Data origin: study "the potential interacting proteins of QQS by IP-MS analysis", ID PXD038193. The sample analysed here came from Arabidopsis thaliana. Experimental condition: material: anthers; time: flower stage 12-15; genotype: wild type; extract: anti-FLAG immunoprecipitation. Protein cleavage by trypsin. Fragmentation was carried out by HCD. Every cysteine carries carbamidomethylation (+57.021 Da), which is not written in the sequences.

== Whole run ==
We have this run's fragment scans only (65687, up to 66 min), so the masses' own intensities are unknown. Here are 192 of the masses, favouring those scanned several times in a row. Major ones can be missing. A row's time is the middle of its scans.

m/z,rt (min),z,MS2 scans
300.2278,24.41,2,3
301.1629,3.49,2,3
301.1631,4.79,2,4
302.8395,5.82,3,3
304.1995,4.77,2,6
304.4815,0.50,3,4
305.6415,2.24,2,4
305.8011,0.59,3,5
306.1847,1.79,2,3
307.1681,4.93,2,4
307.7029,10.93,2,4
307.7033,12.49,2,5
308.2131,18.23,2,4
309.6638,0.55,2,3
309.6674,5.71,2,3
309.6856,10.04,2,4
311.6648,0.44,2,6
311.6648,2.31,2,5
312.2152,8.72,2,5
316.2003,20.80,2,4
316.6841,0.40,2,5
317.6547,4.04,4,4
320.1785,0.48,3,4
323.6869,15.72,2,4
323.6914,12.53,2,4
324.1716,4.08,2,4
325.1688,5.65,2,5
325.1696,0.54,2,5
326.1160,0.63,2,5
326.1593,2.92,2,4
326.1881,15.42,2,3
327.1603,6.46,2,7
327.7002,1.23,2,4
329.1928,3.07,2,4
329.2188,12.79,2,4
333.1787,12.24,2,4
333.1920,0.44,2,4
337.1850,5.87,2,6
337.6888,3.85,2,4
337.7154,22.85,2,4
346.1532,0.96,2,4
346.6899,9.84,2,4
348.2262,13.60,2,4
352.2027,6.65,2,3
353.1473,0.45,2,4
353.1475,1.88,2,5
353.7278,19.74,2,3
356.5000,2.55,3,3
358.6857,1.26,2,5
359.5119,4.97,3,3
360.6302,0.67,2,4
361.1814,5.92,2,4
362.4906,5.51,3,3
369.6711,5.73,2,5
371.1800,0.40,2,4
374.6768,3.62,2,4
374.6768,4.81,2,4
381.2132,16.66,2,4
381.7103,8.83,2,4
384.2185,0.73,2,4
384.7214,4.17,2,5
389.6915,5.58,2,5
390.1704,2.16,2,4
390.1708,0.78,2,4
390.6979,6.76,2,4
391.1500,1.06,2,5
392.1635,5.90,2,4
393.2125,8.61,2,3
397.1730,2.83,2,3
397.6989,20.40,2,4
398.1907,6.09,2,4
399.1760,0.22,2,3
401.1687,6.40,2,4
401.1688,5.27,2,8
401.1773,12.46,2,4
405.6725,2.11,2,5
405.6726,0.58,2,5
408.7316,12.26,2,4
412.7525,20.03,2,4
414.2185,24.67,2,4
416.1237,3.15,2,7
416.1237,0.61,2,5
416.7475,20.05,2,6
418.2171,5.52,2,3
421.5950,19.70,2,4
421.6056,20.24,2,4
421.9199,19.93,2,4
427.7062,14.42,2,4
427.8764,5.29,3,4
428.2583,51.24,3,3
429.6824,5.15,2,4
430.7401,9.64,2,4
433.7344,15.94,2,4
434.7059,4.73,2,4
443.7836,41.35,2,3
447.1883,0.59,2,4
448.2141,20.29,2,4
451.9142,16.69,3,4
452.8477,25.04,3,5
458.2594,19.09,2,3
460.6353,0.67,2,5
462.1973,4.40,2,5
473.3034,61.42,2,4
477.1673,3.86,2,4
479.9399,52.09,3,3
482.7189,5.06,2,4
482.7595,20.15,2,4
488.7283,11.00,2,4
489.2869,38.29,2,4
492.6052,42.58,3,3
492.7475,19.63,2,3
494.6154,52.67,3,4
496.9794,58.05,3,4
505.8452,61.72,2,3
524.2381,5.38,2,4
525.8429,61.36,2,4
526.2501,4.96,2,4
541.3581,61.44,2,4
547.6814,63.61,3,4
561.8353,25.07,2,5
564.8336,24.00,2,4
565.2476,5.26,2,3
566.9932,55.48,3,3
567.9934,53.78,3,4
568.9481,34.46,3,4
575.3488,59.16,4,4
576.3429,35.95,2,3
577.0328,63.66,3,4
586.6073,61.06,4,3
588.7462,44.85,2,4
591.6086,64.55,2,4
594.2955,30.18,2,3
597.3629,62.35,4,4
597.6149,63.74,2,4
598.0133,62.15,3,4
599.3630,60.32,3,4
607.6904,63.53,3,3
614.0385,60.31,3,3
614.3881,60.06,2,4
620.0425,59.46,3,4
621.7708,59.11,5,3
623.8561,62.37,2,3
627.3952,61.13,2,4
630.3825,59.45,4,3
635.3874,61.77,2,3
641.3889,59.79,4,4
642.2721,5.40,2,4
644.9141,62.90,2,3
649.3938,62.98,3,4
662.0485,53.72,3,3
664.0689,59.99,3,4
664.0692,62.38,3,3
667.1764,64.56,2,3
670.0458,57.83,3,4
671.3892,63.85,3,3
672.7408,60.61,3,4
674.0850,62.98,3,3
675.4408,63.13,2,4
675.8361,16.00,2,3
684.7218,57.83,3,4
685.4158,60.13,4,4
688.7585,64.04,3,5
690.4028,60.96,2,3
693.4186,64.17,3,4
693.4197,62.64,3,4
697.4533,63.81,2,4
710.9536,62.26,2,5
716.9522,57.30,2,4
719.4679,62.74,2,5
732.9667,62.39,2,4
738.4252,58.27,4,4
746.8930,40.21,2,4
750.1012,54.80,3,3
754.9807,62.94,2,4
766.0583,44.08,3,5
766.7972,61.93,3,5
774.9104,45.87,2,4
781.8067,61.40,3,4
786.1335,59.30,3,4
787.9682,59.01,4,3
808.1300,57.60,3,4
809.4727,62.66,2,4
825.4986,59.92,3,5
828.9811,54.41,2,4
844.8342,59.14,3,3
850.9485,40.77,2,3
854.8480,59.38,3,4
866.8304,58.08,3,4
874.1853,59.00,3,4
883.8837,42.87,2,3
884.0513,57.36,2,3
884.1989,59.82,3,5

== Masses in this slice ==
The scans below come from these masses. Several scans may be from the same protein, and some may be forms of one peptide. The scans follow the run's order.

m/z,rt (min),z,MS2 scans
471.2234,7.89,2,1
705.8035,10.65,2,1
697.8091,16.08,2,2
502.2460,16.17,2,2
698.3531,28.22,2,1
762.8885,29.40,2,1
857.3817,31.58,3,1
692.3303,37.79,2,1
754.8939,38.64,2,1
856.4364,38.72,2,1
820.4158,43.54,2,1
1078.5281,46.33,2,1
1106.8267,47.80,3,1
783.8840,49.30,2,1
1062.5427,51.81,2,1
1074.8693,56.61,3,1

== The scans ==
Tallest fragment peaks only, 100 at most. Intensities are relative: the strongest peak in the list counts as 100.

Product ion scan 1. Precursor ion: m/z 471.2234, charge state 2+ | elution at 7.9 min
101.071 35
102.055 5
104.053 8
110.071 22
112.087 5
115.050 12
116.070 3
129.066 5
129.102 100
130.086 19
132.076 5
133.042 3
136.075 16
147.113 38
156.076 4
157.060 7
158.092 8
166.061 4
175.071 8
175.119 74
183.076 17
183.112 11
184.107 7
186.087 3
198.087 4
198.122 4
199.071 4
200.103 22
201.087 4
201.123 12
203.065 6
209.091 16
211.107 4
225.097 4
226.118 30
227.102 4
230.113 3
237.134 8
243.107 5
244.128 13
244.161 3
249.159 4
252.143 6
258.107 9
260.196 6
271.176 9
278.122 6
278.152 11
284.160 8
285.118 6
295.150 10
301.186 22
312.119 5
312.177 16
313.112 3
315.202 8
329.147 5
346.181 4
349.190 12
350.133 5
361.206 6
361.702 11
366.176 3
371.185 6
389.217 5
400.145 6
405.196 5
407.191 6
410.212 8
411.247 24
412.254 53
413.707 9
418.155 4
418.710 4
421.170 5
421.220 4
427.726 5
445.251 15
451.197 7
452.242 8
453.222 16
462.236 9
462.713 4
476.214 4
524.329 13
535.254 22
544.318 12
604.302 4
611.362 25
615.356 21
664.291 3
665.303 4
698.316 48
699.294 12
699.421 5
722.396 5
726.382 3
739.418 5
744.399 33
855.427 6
Possible peptides:
1. DKYGEAMK 99%
Peak annotations: 102.055 [Imm-E] | 104.053 [Imm-M] | 129.102 [y1-H2O] | 130.086 [y1-NH3] | 136.075 [Imm-Y] | 147.113 [y1] | 226.118 [b2-H2O] | 227.102 [b2-NH3] | 244.128 [b2] | 258.107 [int. GEA] | 278.152 [y2] | 349.190 [y3] | 350.133 [int. YGE] | 405.196 [y7-NH3^2] | 407.191 [b3] | 413.707 [y7^2] | 421.170 [int. YGEA] | 462.713 [prec-NH3^2] | 535.254 [y5] | 664.291 [b6] | 698.316 [y6]

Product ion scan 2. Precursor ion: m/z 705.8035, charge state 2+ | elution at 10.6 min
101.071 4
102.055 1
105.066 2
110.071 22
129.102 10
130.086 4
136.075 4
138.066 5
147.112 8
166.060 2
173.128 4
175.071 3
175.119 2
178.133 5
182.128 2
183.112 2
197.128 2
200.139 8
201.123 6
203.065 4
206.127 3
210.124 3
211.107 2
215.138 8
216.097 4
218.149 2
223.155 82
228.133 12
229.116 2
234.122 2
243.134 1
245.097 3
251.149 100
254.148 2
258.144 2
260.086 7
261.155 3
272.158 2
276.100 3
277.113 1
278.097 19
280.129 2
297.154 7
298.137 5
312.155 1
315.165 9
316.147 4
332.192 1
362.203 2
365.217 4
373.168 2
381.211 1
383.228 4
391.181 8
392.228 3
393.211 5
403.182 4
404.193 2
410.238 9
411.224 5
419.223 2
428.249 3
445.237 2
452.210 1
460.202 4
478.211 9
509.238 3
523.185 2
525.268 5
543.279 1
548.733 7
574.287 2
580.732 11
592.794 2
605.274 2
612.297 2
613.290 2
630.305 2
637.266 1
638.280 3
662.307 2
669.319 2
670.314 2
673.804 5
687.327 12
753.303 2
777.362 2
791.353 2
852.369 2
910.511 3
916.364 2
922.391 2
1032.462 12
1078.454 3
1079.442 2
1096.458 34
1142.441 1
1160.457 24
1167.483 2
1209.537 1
Possible peptides:
1. HLPM(ox)YDEM(ox)SQK 99%
Peak annotations: 101.071 [Imm-Q] | 102.055 [Imm-E] | 110.071 [Imm-H] | 129.102 [y1-H2O] | 130.086 [y1-NH3] | 136.075 [Imm-Y] | 147.112 [y1] | 216.097 [int. SQ] | 223.155 [a2] | 245.097 [int. PM(ox)] | 251.149 [b2] | 258.144 [y2-NH3] | 362.203 [y3] | 445.237 [y4-CH4SO] | 509.238 [y4] | 523.185 [int. PM(ox)YD] | 548.733 [y9-CH4SO^2] | 580.732 [y9^2] | 638.280 [y5] | 673.804 [prec-CH4SO^2] | 753.303 [y6] | 852.369 [y7-CH4SO] | 916.364 [y7] | 1096.458 [y9-CH4SO] | 1142.441 [y9-H2O] | 1160.457 [y9] | 1209.537 [y10-CH4SO]

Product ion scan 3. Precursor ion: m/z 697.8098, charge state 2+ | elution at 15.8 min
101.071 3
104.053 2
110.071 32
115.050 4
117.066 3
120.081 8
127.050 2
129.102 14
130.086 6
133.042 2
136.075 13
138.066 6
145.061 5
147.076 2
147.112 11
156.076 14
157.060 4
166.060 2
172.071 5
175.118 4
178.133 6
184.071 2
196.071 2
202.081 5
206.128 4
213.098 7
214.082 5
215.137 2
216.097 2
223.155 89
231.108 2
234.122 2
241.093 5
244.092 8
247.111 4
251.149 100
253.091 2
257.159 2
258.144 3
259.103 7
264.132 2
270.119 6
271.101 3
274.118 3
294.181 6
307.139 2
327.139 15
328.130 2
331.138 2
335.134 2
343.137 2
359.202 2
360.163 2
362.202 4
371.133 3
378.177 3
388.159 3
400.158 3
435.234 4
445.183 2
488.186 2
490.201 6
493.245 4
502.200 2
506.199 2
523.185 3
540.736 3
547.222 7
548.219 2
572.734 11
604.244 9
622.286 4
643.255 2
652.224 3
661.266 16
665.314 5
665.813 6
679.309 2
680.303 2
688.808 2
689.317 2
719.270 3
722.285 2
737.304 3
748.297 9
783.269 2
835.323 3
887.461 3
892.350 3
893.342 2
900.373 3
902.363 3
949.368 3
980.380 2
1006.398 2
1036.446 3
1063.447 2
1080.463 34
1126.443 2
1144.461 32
Against scan 2, the neutral mass is about 15.99 Da lighter. Recurring here: that scan's b2, y1 and y3. Moved by the same mass: that scan's y4 to 493.245, y5 to 622.286, y6 to 737.304, y7 to 900.373, y9 to 1144.461.
Possible peptides:
1. HLPM(ox)YDEMSQK 99%
Peak annotations: 101.071 [Imm-Q] | 104.053 [Imm-M] | 110.071 [Imm-H] | 129.102 [y1-H2O] | 130.086 [y1-NH3] | 136.075 [Imm-Y] | 147.112 [y1] | 216.097 [int. SQ] | 223.155 [a2] | 251.149 [b2] | 257.159 [y2-H2O] | 258.144 [y2-NH3] | 362.202 [y3] | 493.245 [y4] | 523.185 [int. PM(ox)YD] | 540.736 [y9-CH4SO^2] | 572.734 [y9^2] | 622.286 [y5] | 652.224 [int. PM(ox)YDE] | 737.304 [y6] | 783.269 [int. PM(ox)YDEM] | 900.373 [y7] | 902.363 [b7] | 1080.463 [y9-CH4SO] | 1126.443 [y9-H2O] | 1144.461 [y9]

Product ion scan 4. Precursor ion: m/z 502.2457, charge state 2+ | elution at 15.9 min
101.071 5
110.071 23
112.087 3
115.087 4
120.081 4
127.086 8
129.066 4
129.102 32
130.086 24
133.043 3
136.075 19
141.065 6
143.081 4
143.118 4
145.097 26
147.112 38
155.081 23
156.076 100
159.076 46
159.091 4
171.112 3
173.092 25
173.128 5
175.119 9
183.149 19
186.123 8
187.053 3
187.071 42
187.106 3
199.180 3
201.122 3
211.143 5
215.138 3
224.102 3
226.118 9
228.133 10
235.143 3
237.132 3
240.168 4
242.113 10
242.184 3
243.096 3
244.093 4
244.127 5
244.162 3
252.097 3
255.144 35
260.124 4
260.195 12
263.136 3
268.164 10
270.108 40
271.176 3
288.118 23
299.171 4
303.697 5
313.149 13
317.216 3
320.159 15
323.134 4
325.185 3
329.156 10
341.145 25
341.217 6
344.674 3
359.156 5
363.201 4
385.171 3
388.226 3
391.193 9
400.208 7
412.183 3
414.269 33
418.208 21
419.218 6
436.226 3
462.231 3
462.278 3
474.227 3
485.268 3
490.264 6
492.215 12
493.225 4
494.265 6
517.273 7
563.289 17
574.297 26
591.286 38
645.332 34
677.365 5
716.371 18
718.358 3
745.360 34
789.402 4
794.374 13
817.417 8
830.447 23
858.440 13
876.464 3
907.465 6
Possible peptides:
1. DATAAGVYVH 99%
Peak annotations: 101.071 [int. AG-CO] | 110.071 [Imm-H] | 115.087 [int. AA-CO] | 129.066 [int. AG] | 136.075 [Imm-Y] | 143.081 [int. AA] | 145.097 [int. AT-CO] | 155.081 [int. AT-H2O] | 156.076 [y1] | 159.076 [a2] | 173.092 [int. AT] | 187.071 [b2] | 226.118 [int. ATA-H2O] | 228.133 [int. AGV] | 235.143 [int. VY-CO] | 237.132 [y2-H2O] | 244.127 [int. ATA] | 255.144 [y2] | 260.124 [a3] | 263.136 [int. VY] | 270.108 [b3-H2O] | 288.118 [b3] | 299.171 [int. AAGV] | 320.159 [int. GVY] | 341.145 [b4-H2O] | 359.156 [b4] | 391.193 [int. AGVY] | 400.208 [y8-H2O^2] | 412.183 [b5-H2O] | 418.208 [y3] | 517.273 [y4] | 574.297 [y5] | 645.332 [y6] | 716.371 [y7] | 817.417 [y8]

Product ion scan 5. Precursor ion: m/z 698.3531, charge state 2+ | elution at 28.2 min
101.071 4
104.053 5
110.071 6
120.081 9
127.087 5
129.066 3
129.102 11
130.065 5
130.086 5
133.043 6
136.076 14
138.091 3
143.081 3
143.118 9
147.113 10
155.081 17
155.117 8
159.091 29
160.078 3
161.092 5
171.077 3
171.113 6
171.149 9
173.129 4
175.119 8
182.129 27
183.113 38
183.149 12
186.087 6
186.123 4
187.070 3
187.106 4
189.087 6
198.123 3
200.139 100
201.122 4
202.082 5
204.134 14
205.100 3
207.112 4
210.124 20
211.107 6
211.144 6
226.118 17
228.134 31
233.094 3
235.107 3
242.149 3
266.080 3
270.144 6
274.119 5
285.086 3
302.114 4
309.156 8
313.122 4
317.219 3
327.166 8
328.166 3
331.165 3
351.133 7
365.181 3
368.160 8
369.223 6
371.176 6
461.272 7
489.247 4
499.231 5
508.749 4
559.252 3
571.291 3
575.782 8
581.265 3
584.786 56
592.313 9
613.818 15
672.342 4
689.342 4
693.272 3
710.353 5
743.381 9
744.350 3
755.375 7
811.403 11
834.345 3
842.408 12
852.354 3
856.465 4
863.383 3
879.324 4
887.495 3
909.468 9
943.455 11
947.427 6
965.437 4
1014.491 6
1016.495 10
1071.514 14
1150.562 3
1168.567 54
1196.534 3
Possible peptides:
1. QVPGATSYMGSIGK 99%
Peak annotations: 101.071 [a1] | 104.053 [Imm-M] | 127.087 [int. PG-CO] | 129.066 [int. GA] | 129.102 [y1-H2O] | 130.086 [y1-NH3] | 136.076 [Imm-Y] | 143.118 [int. IG-CO] | 147.113 [y1] | 155.081 [int. PG] | 161.092 [int. TS-CO] | 171.077 [int. TS-H2O] | 171.113 [int. IG] | 173.129 [int. SI-CO] | 183.113 [int. SI-H2O] | 186.123 [y2-H2O] | 187.106 [y2-NH3] | 189.087 [int. TS] | 200.139 [a2] | 201.122 [int. SI] | 204.134 [y2] | 210.124 [b2-H2O] | 211.107 [b2-NH3] | 226.118 [int. PGA] | 228.134 [b2] | 317.219 [y3] | 327.166 [int. PGAT] | 365.181 [b4-NH3] | 461.272 [y5] | 575.782 [y12-H2O^2] | 584.786 [y12^2] | 592.313 [y6] | 689.342 [prec-H2O^2] | 755.375 [y7] | 842.408 [y8] | 943.455 [y9] | 1014.491 [y10] | 1071.514 [y11] | 1150.562 [y12-H2O] | 1168.567 [y12]

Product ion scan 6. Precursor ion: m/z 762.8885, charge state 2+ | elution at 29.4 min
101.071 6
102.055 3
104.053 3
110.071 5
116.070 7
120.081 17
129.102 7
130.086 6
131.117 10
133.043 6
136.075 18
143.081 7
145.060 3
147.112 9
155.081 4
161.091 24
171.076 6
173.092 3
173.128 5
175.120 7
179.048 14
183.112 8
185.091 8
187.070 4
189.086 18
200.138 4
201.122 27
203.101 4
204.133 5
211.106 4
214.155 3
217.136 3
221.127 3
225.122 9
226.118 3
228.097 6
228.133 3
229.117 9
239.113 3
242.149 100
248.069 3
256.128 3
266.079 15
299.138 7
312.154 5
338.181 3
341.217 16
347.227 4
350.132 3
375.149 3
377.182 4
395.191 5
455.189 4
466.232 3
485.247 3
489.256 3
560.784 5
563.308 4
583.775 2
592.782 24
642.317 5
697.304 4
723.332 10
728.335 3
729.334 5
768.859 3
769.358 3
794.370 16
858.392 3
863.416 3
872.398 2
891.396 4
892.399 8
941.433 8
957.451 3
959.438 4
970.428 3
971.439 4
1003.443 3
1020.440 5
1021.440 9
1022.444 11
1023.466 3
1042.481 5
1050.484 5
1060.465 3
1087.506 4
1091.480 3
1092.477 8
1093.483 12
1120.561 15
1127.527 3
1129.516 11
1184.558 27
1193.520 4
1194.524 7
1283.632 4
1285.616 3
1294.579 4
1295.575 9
Possible peptides:
1. LQVPGATSYM(ox)GSIGK 99%
Peak annotations: 101.071 [Imm-Q] | 104.053 [Imm-M] | 129.102 [y1-H2O] | 130.086 [y1-NH3] | 136.075 [Imm-Y] | 147.112 [y1] | 204.133 [y2] | 214.155 [a2] | 225.122 [b2-NH3] | 226.118 [int. PGA] | 242.149 [b2] | 341.217 [b3] | 377.182 [y7-H2O^2] | 560.784 [y12-CH4SO^2] | 583.775 [y12-H2O^2] | 592.782 [y12^2] | 642.317 [y13^2] | 858.392 [y8] | 941.433 [y9-H2O] | 959.438 [y9] | 1087.506 [y11] | 1120.561 [y12-CH4SO] | 1184.558 [y12] | 1283.632 [y13]

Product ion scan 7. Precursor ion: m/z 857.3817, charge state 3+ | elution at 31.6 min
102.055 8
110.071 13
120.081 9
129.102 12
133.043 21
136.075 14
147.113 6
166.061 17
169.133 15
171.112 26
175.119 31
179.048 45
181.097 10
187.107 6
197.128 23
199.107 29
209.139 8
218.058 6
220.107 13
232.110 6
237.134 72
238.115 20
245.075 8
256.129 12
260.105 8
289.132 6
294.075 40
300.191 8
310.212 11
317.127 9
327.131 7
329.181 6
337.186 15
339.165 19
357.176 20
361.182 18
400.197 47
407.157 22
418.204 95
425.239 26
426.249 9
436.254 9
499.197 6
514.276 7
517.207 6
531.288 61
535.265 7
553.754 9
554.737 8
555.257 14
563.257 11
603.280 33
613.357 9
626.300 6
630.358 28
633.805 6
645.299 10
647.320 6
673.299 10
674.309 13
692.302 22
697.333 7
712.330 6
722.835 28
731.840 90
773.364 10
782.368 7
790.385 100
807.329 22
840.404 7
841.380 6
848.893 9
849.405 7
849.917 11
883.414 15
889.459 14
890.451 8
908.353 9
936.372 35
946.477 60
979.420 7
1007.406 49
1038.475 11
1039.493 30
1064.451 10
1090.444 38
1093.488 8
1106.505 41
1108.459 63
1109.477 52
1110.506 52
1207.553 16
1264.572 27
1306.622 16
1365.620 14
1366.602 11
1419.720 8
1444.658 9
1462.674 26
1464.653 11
Possible peptides:
1. VHYYEDEATPTGTCGVCVLGGER 99%
Peak annotations: 102.055 [Imm-E] | 110.071 [Imm-H] | 133.043 [Imm-C(cam)] | 136.075 [Imm-Y] | 171.112 [int. LG] | 175.119 [y1] | 181.097 [y3^2] | 199.107 [int. TP] | 209.139 [a2] | 218.058 [int. CG] | 232.110 [int. VC-CO] | 237.134 [b2] | 245.075 [int. ED] | 256.129 [int. PTG] | 260.105 [int. VC] | 317.127 [int. CGV] | 327.131 [int. YY] | 357.176 [int. TPTG] | 361.182 [y3] | 400.197 [b3] | 418.204 [y4] | 517.207 [int. PTGTC] | 531.288 [y5] | 535.265 [a4] | 553.754 [y10^2] | 554.737 [b9^2] | 563.257 [b4] | 630.358 [y6] | 674.309 [y13-H2O^2] | 692.302 [b5] | 722.835 [y14-H2O^2] | 731.840 [y14^2] | 773.364 [y7-NH3] | 782.368 [y15^2] | 790.385 [y7] | 807.329 [b6] | 889.459 [y8] | 936.372 [b7] | 946.477 [y9] | 979.420 [a8] | 1007.406 [b8] | 1090.444 [b9-H2O] | 1106.505 [y10] | 1108.459 [b9] | 1207.553 [y11] | 1264.572 [y12] | 1365.620 [y13] | 1444.658 [y14-H2O] | 1462.674 [y14]

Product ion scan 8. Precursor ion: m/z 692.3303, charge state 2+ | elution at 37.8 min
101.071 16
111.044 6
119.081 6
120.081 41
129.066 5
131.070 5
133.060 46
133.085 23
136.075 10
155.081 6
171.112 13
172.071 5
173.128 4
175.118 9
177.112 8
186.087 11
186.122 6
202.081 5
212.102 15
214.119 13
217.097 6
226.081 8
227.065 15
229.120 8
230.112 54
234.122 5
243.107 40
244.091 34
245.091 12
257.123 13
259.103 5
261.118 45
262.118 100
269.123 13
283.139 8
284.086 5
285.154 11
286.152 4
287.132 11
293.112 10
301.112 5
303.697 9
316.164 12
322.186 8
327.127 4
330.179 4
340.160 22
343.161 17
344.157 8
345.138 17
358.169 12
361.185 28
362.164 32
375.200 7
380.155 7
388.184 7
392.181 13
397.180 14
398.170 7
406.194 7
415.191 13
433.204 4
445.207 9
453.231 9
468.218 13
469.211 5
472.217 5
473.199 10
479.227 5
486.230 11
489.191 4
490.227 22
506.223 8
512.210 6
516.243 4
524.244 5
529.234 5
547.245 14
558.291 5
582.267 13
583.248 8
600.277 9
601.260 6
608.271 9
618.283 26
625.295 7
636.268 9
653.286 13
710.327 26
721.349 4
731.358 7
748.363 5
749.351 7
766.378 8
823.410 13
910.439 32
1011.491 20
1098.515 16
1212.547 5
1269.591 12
Possible peptides:
1. FNVEYIAGGATQN 99%
Peak annotations: 101.071 [Imm-Q] | 120.081 [Imm-F] | 129.066 [int. AG] | 133.060 [y1] | 136.075 [Imm-Y] | 186.087 [int. AGG] | 186.122 [int. NV-CO] | 212.102 [int. TQ-H2O] | 214.119 [int. NV] | 230.112 [int. TQ] | 234.122 [a2] | 243.107 [y2-H2O] | 244.091 [y2-NH3] | 245.091 [b2-NH3] | 257.123 [int. AGGA] | 261.118 [y2] | 262.118 [b2] | 287.132 [int. GGAT] | 293.112 [int. EY] | 343.161 [int. NVE] | 344.157 [b3-NH3] | 345.138 [y3-NH3] | 358.169 [int. GATQ] | 361.185 [b3] | 362.164 [y3] | 388.184 [int. EYI-H2O] | 392.181 [int. VEY] | 406.194 [int. EYI] | 415.191 [y4-H2O] | 433.204 [y4] | 472.217 [b4-H2O] | 473.199 [b4-NH3] | 490.227 [b4] | 506.223 [int. NVEY] | 529.234 [y6-H2O] | 547.245 [y6] | 600.277 [y7-H2O] | 601.260 [y7-NH3] | 618.283 [y7] | 625.295 [a5] | 636.268 [b5-NH3] | 653.286 [b5] | 731.358 [y8] | 748.363 [b6-H2O] | 749.351 [b6-NH3] | 766.378 [b6]

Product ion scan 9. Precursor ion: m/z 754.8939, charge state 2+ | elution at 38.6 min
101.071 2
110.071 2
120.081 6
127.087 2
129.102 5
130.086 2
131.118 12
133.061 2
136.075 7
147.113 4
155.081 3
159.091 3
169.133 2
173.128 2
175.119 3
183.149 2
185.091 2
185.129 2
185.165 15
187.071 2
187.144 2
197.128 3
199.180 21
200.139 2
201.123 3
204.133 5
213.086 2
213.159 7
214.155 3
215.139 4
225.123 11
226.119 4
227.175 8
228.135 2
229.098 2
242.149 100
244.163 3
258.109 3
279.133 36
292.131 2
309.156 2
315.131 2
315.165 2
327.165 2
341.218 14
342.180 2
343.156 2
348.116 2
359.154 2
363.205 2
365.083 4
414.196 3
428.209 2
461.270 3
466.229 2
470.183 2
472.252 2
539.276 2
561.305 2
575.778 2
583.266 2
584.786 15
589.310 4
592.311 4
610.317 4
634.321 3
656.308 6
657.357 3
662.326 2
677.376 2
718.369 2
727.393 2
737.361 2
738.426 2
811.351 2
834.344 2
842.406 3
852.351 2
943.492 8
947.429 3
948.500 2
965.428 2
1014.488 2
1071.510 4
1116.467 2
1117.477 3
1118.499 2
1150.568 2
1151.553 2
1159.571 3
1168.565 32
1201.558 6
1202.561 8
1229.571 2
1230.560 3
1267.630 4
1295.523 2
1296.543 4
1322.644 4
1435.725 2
Relative to scan 6, this peptide measures about 15.99 Da lighter. The peaks in common include that scan's b2, b3, y1 and y2. Moved by the same mass, divided by the ion's charge: that scan's y8 to 842.406, y11 to 1071.510, y12 to 1168.565, y12^2 to 584.786, y13 to 1267.630.
Possible peptides:
1. LQVPGATSYMGSIGK 99%
Peak annotations: 101.071 [Imm-Q] | 127.087 [int. PG-CO] | 129.102 [y1-H2O] | 130.086 [y1-NH3] | 136.075 [Imm-Y] | 147.113 [y1] | 155.081 [int. PG] | 169.133 [int. VP-CO] | 173.128 [int. SI-CO] | 197.128 [int. VP] | 200.139 [int. QV-CO] | 201.123 [int. SI] | 204.133 [y2] | 214.155 [a2] | 225.123 [b2-NH3] | 226.119 [int. PGA] | 228.135 [int. QV] | 242.149 [b2] | 315.165 [int. GSIG] | 327.165 [int. PGAT] | 341.218 [b3] | 414.196 [int. PGATS] | 461.270 [y5] | 575.778 [y12-H2O^2] | 584.786 [y12^2] | 592.311 [y6] | 634.321 [y13^2] | 737.361 [y7-H2O] | 842.406 [y8] | 1014.488 [y10] | 1071.510 [y11] | 1168.565 [y12] | 1267.630 [y13]

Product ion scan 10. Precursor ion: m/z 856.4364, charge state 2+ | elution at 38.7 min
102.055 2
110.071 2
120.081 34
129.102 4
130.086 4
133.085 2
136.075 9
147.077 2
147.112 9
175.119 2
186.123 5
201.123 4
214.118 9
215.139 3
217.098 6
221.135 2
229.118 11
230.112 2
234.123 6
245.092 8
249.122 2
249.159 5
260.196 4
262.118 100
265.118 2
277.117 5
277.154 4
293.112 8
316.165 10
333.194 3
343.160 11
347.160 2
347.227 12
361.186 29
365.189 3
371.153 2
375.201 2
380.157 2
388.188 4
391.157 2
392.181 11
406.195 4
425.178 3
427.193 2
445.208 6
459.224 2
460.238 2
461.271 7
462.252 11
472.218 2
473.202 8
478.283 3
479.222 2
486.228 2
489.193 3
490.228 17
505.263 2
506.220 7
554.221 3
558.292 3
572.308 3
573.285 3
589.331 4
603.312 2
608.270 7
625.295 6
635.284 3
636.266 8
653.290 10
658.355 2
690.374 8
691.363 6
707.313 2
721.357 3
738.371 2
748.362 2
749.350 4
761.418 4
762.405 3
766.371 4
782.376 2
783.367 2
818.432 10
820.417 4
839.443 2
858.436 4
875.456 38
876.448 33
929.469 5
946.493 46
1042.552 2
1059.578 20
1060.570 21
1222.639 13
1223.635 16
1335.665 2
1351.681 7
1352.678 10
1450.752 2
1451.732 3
Compared with scan 8, the neutral mass is about 328.21 Da heavier. Recurring here: that scan's b2, b3, b4, b5 and b6. Shifted by that mass: that scan's y1 to 461.271 (y4 here), y2 to 589.331 (y5 here), y3 to 690.374 (y6 here), y4 to 761.418 (y7 here), y6 to 875.456 (y9 here).
Possible peptides:
1. FNVEYIAGGATQNSIK 99%
Peak annotations: 102.055 [Imm-E] | 120.081 [Imm-F] | 129.102 [y1-H2O] | 130.086 [y1-NH3] | 136.075 [Imm-Y] | 147.112 [y1] | 186.123 [int. NV-CO] | 201.123 [int. SI] | 214.118 [int. NV] | 229.118 [int. VE] | 230.112 [int. TQ] | 234.123 [a2] | 245.092 [b2-NH3] | 249.159 [int. YI-CO] | 260.196 [y2] | 262.118 [b2] | 265.118 [int. EY-CO] | 277.154 [int. YI] | 293.112 [int. EY] | 333.194 [a3] | 343.160 [int. NVE] | 347.227 [y3] | 361.186 [b3] | 388.188 [int. EYI-H2O] | 392.181 [int. VEY] | 406.195 [int. EYI] | 461.271 [y4] | 472.218 [b4-H2O] | 473.202 [b4-NH3] | 490.228 [b4] | 505.263 [int. VEYI] | 506.220 [int. NVEY] | 572.308 [y5-NH3] | 589.331 [y5] | 603.312 [y12-NH3^2] | 625.295 [a5] | 635.284 [b5-H2O] | 636.266 [b5-NH3] | 653.290 [b5] | 690.374 [y6] | 748.362 [b6-H2O] | 749.350 [b6-NH3] | 761.418 [y7] | 766.371 [b6] | 818.432 [y8] | 858.436 [y9-NH3] | 875.456 [y9] | 929.469 [y10-NH3] | 946.493 [y10] | 1042.552 [y11-NH3] | 1059.578 [y11] | 1222.639 [y12] | 1223.635 [y12+i] | 1351.681 [y13] | 1352.678 [y13+i] | 1450.752 [y14]

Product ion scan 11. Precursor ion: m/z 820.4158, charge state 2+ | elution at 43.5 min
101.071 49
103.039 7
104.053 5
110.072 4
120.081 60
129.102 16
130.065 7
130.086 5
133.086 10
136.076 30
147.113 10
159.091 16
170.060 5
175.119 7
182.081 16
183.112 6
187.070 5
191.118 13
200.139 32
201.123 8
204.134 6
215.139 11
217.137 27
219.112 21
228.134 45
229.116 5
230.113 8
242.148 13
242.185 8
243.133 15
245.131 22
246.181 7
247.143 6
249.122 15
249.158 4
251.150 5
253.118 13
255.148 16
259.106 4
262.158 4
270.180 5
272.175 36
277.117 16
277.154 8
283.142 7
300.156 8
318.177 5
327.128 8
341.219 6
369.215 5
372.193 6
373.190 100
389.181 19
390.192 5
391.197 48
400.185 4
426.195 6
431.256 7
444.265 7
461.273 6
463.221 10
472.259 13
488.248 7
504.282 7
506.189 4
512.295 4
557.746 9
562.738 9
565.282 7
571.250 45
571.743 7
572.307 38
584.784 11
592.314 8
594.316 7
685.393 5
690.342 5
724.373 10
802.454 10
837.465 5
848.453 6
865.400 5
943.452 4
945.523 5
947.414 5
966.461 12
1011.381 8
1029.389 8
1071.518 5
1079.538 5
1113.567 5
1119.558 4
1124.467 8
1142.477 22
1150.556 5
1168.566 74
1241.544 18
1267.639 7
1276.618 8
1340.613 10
Against scan 9, this peptide measures about 131.04 Da heavier. The peaks in common include scan 9's y1, y2, y5, y6, y11, y12, y12^2 and y13. Moved by the same mass: that scan's b2 to 373.190 (b3 here), b3 to 472.259 (b4 here).
Possible peptides:
1. MLQVPGATSYMGSIGK 99%
Peak annotations: 101.071 [Imm-Q] | 104.053 [Imm-M] | 129.102 [y1-H2O] | 130.086 [y1-NH3] | 136.076 [Imm-Y] | 147.113 [y1] | 204.134 [y2] | 217.137 [a2] | 230.113 [int. GAT] | 245.131 [b2] | 341.219 [int. LQV] | 373.190 [b3] | 444.265 [a4] | 461.273 [y5] | 463.221 [y9-H2O^2] | 472.259 [b4] | 584.784 [y12^2] | 592.314 [y6] | 943.452 [y9] | 1071.518 [y11] | 1150.556 [y12-H2O] | 1168.566 [y12] | 1267.639 [y13]

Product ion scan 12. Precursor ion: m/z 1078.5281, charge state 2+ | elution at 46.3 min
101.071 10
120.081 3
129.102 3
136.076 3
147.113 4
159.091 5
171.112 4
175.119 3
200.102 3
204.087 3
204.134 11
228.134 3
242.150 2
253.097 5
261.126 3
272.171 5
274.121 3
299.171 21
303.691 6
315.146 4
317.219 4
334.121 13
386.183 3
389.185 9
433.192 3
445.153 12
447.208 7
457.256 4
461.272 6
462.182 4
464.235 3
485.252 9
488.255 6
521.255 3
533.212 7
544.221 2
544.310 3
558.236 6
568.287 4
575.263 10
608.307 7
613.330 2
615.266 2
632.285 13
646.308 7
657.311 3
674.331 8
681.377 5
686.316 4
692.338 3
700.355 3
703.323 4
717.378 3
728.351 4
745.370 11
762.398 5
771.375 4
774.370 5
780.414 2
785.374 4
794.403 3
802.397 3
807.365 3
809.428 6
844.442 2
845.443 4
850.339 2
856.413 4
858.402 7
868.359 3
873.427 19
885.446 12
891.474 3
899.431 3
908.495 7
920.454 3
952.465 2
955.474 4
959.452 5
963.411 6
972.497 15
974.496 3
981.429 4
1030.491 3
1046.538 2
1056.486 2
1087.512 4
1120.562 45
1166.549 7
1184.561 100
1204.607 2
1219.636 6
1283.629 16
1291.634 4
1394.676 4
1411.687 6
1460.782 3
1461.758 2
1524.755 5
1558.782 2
Relative to scan 6, this peptide measures about 631.28 Da heavier. The peaks in common include that scan's y1, y2, y8, y9, y11, y12 and y13. Moved by the same mass: scan 6's b2 to 873.427 (b7 here), b3 to 972.497 (b8 here).
Possible peptides:
1. VAQWM(ox)LQVPGATSYM(ox)GSIGK 99%
Peak annotations: 101.071 [Imm-Q] | 129.102 [y1-H2O] | 136.076 [Imm-Y] | 147.113 [y1] | 159.091 [Imm-W] | 171.112 [b2] | 200.102 [int. AQ] | 204.134 [y2] | 228.134 [int. QV] | 242.150 [int. LQ] | 261.126 [int. M(ox)L] | 299.171 [b3] | 315.146 [int. QW] | 317.219 [y3] | 334.121 [int. WM(ox)] | 386.183 [int. AQW] | 389.185 [int. M(ox)LQ] | 447.208 [int. WM(ox)L] | 457.256 [a4] | 461.272 [y5] | 462.182 [int. QWM(ox)] | 485.252 [b4] | 488.255 [int. M(ox)LQV] | 544.310 [y6-CH4SO] | 568.287 [b5-CH4SO] | 575.263 [int. QWM(ox)L] | 608.307 [y6] | 615.266 [b5-NH3] | 632.285 [b5] | 717.378 [a6] | 745.370 [b6] | 771.375 [y7] | 794.403 [y8-CH4SO] | 809.428 [b7-CH4SO] | 858.402 [y8] | 873.427 [b7] | 908.495 [b8-CH4SO] | 955.474 [b8-NH3] | 959.452 [y9] | 972.497 [b8] | 1030.491 [y10] | 1087.512 [y11] | 1120.562 [y12-CH4SO] | 1166.549 [y12-H2O] | 1184.561 [y12] | 1219.636 [y13-CH4SO] | 1283.629 [y13] | 1411.687 [y14] | 1460.782 [y15-CH4SO]

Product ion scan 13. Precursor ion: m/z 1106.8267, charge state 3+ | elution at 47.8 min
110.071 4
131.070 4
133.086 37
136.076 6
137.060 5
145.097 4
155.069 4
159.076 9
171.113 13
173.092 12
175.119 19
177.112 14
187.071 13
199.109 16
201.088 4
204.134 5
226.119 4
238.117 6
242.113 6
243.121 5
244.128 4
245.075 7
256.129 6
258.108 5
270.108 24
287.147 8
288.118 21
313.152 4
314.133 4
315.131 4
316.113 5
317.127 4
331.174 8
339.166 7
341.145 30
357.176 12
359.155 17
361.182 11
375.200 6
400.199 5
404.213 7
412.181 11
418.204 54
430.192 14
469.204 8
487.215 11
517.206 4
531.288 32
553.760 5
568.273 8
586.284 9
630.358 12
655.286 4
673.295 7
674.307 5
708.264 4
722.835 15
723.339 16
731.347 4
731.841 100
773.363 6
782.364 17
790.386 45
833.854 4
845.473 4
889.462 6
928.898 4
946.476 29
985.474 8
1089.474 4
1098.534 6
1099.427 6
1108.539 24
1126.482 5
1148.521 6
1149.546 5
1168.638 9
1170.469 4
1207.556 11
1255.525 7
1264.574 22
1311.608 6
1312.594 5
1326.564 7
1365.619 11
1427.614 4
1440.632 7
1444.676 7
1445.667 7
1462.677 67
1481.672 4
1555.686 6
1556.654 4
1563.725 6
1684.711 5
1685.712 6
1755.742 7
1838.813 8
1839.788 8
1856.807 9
Compared with scan 7, the neutral mass is about 748.33 Da heavier. Shared peaks include that scan's y9, y10^2, y11, y12, y13, y14, y14^2 and y15^2. Moved by the same mass: that scan's b2 to 985.474 (b10 here), b4 to 1311.608 (b12 here), b5 to 1440.632 (b13 here), b6 to 1555.686 (b14 here), b7 to 1684.711 (b15 here).
Possible peptides:
1. DATAAGVYVHYYEDEATPTGTCGVCVLGGER 99%
Peak annotations: 110.071 [Imm-H] | 136.076 [Imm-Y] | 145.097 [int. AT-CO] | 159.076 [a2] | 171.113 [int. LG] | 173.092 [int. AT] | 175.119 [y1] | 187.071 [b2] | 199.109 [int. TP] | 201.088 [int. EA] | 226.119 [int. ATA-H2O] | 238.117 [int. PTG-H2O] | 244.128 [int. ATA] | 245.075 [int. ED] | 256.129 [int. PTG] | 270.108 [b3-H2O] | 288.118 [b3] | 316.113 [int. DEA] | 317.127 [int. CGV] | 341.145 [b4-H2O] | 357.176 [int. TPTG] | 359.155 [b4] | 361.182 [y3] | 400.199 [int. YVH] | 412.181 [b5-H2O] | 418.204 [y4] | 430.192 [b5] | 469.204 [b6-H2O] | 487.215 [b6] | 517.206 [int. PTGTC] | 531.288 [y5] | 553.760 [y10^2] | 568.273 [b7-H2O] | 586.284 [b7] | 630.358 [y6] | 674.307 [y13-H2O^2] | 722.835 [y14-H2O^2] | 723.339 [y14-H2O^2+i] | 731.841 [y14^2] | 773.363 [y7-NH3] | 782.364 [y15^2] | 790.386 [y7] | 833.854 [b15-H2O^2] | 889.462 [y8] | 928.898 [b17^2] | 946.476 [y9] | 985.474 [b10] | 1089.474 [y10-NH3] | 1207.556 [y11] | 1264.574 [y12] | 1311.608 [b12] | 1365.619 [y13] | 1440.632 [b13] | 1444.676 [y14-H2O] | 1445.667 [y14-H2O+i] | 1462.677 [y14] | 1555.686 [b14] | 1563.725 [y15] | 1684.711 [b15] | 1685.712 [b15+i] | 1755.742 [b16] | 1856.807 [b17]

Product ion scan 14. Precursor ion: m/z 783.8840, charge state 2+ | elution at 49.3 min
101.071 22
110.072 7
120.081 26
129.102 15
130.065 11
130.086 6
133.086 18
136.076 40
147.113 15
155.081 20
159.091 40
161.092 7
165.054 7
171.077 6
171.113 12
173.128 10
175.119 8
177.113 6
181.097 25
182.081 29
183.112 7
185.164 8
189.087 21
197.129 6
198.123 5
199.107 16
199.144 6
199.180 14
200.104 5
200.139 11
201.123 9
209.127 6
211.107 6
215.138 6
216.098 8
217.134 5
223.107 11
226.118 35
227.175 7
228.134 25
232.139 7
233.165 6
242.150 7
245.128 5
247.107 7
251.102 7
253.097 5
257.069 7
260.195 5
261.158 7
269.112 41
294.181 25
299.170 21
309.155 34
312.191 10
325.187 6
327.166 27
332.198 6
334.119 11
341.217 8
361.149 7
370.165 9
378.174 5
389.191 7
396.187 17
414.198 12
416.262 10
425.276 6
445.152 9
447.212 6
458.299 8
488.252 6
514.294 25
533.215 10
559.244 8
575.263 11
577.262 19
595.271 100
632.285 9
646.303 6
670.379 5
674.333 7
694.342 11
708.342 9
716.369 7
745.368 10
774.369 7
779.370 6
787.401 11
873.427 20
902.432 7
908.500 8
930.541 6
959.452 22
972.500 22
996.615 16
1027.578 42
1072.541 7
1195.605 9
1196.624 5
Against scan 12, the neutral mass is about 589.29 Da lighter. Recurring here: scan 12's b2, b3, b5, b6, b7 and b8. Shifted by that mass: that scan's y7 to 182.081 (y1 here), y8 to 269.112 (y2 here), y12 to 595.271 (y6 here), y13 to 694.342 (y7 here).
Possible peptides:
1. VAQWM(ox)LQVPGATSY 98%
Peak annotations: 101.071 [Imm-Q] | 136.076 [Imm-Y] | 159.091 [Imm-W] | 171.113 [b2] | 182.081 [y1] | 226.118 [int. PGA] | 251.102 [y2-H2O] | 269.112 [y2] | 299.170 [b3] | 325.187 [int. QVP] | 327.166 [int. PGAT] | 341.217 [int. LQV] | 414.198 [int. PGATS] | 488.252 [int. M(ox)LQV] | 533.215 [int. AQWM(ox)] | 575.263 [int. QWM(ox)L] | 577.262 [y6-H2O] | 595.271 [y6] | 632.285 [b5] | 694.342 [y7] | 745.368 [b6] | 873.427 [b7] | 908.500 [b8-CH4SO] | 972.500 [b8]

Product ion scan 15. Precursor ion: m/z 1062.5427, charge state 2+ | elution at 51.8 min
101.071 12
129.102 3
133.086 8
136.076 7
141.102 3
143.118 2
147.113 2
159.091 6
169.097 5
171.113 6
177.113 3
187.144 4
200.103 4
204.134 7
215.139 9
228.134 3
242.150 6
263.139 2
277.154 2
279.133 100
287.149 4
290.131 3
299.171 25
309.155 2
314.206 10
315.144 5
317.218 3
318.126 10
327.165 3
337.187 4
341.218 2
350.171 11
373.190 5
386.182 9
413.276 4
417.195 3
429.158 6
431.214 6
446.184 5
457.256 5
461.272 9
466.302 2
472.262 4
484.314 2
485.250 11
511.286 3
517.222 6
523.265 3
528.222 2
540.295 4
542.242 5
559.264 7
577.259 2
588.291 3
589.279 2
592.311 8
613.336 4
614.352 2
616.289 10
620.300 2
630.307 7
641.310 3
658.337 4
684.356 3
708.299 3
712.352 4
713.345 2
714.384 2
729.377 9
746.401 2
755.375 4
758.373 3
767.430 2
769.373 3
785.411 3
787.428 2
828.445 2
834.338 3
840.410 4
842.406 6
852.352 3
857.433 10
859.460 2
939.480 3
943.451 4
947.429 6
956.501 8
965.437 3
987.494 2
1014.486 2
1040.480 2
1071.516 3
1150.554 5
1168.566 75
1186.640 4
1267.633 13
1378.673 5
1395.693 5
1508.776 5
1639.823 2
Against scan 12, this peptide measures about 31.97 Da lighter. Shared peaks include scan 12's b2, b3, b4, y1, y2, y3 and y5.
Possible peptides:
1. VAQWMLQVPGATSYMGSIGK 90%
Peak annotations: 101.071 [Imm-Q] | 129.102 [y1-H2O] | 136.076 [Imm-Y] | 143.118 [a2] | 147.113 [y1] | 159.091 [Imm-W] | 171.113 [b2] | 200.103 [int. AQ] | 204.134 [y2] | 228.134 [int. QV] | 242.150 [int. LQ] | 287.149 [int. QW-CO] | 290.131 [int. WM-CO] | 299.171 [b3] | 315.144 [int. QW] | 317.218 [y3] | 318.126 [int. WM] | 327.165 [int. PGAT] | 341.218 [int. LQV] | 373.190 [int. MLQ] | 386.182 [int. AQW] | 431.214 [int. WML] | 446.184 [int. QWM] | 457.256 [a4] | 461.272 [y5] | 485.250 [b4] | 517.222 [int. AQWM] | 577.259 [int. PGATSY] | 592.311 [y6] | 616.289 [b5] | 712.352 [b6-NH3] | 729.377 [b6] | 755.375 [y7] | 840.410 [b7-NH3] | 842.406 [y8] | 857.433 [b7] | 939.480 [b8-NH3] | 943.451 [y9] | 956.501 [b8] | 1014.486 [y10] | 1071.516 [y11] | 1150.554 [y12-H2O] | 1168.566 [y12] | 1267.633 [y13] | 1378.673 [y14-NH3] | 1395.693 [y14] | 1508.776 [y15] | 1639.823 [y16]

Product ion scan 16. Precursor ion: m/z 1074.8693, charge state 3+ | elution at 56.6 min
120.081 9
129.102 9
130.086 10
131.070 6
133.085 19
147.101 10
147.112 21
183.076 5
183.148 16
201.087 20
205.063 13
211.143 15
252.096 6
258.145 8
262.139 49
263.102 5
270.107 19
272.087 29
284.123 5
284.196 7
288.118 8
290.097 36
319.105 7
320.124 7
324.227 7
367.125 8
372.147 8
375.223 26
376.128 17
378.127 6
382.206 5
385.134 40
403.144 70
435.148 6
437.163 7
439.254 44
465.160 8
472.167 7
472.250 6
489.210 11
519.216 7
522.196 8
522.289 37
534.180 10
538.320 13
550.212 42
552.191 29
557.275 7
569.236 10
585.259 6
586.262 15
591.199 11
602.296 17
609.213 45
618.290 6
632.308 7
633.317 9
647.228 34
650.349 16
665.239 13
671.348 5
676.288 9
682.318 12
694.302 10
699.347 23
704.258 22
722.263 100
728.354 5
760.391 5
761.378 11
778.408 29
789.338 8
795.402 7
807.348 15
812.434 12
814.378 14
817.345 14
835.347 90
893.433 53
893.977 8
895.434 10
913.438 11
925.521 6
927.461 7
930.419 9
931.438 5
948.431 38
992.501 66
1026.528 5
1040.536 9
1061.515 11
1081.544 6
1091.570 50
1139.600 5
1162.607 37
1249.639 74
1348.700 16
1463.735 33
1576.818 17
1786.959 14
Possible peptides:
1. (ac)-ASSDFDGILLGM(ox)GNPLLDVSAVVDQQFLDK 99%
Peak annotations: 120.081 [Imm-F] | 129.102 [y1-H2O] | 130.086 [y1-NH3] | 147.112 [y1] | 183.076 [b2-H2O] | 183.148 [int. PL-CO] | 201.087 [b2] | 205.063 [int. GM(ox)] | 211.143 [int. PL] | 258.145 [int. VSA] | 262.139 [y2] | 263.102 [int. DF] | 270.107 [b3-H2O] | 272.087 [int. SSD-H2O] | 284.196 [int. GIL] | 288.118 [b3] | 290.097 [int. SSD] | 319.105 [int. M(ox)GN] | 320.124 [int. FDG] | 324.227 [int. PLL] | 372.147 [int. DQQ] | 375.223 [y3] | 376.128 [int. GM(ox)GN] | 378.127 [int. DFD] | 382.206 [int. GNPL] | 385.134 [b4-H2O] | 403.144 [b4] | 435.148 [int. DFDG] | 437.163 [int. SSDF] | 439.254 [int. PLLD] | 465.160 [int. SDFD] | 519.216 [int. DQQF] | 522.289 [y4] | 538.320 [int. PLLDV] | 550.212 [b5] | 633.317 [y5-NH3] | 647.228 [b6-H2O] | 650.349 [y5] | 665.239 [b6] | 722.263 [b7] | 760.391 [y6-H2O] | 761.378 [y6-NH3] | 778.408 [y6] | 807.348 [a8] | 835.347 [b8] | 893.433 [y7] | 893.977 [y16^2] | 930.419 [b9-H2O] | 948.431 [b9] | 992.501 [y8] | 1061.515 [b10] | 1081.544 [y20^2] | 1091.570 [y9] | 1162.607 [y10] | 1249.639 [y11] | 1348.700 [y12] | 1463.735 [y13] | 1576.818 [y14] | 1786.959 [y16]

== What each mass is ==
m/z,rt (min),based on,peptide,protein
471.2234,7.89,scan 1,DKYGEAMK,ADK1 (or a close relative)
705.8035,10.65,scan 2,HLPM(ox)YDEM(ox)SQK,ADK1
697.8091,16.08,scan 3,HLPM(ox)YDEMSQK,ADK1
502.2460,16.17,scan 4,DATAAGVYVH,ADK1
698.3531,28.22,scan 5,QVPGATSYMGSIGK,ADK1
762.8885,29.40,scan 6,LQVPGATSYM(ox)GSIGK,ADK1
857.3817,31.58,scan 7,VHYYEDEATPTGTCGVCVLGGER,ADK1
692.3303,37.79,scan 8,FNVEYIAGGATQN,ADK1 (or a close relative)
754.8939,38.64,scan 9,LQVPGATSYMGSIGK,ADK1
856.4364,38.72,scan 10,FNVEYIAGGATQNSIK,ADK1 (or a close relative)
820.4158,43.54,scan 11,MLQVPGATSYMGSIGK,ADK1
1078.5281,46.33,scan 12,VAQWM(ox)LQVPGATSYM(ox)GSIGK,ADK1
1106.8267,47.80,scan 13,DATAAGVYVHYYEDEATPTGTCGVCVLGGER,ADK1
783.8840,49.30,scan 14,VAQWM(ox)LQVPGATSY,ADK1
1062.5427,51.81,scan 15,VAQWMLQVPGATSYMGSIGK,ADK1
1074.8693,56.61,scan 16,(ac)-ASSDFDGILLGM(ox)GNPLLDVSAVVDQQFLDK,ADK1

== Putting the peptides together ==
- Scans 1, 2, 3, 4, 5, 6, 7, 8, 9, 10, 11, 12, 13, 14, 15 and 16: 13 peptides of Adenosine kinase 1 (ADK1, Q9SF85). These scans cover residues 2-31, 46-100 and 102-132 of its 344 residues. 3 of the peptides could also come from a close relative.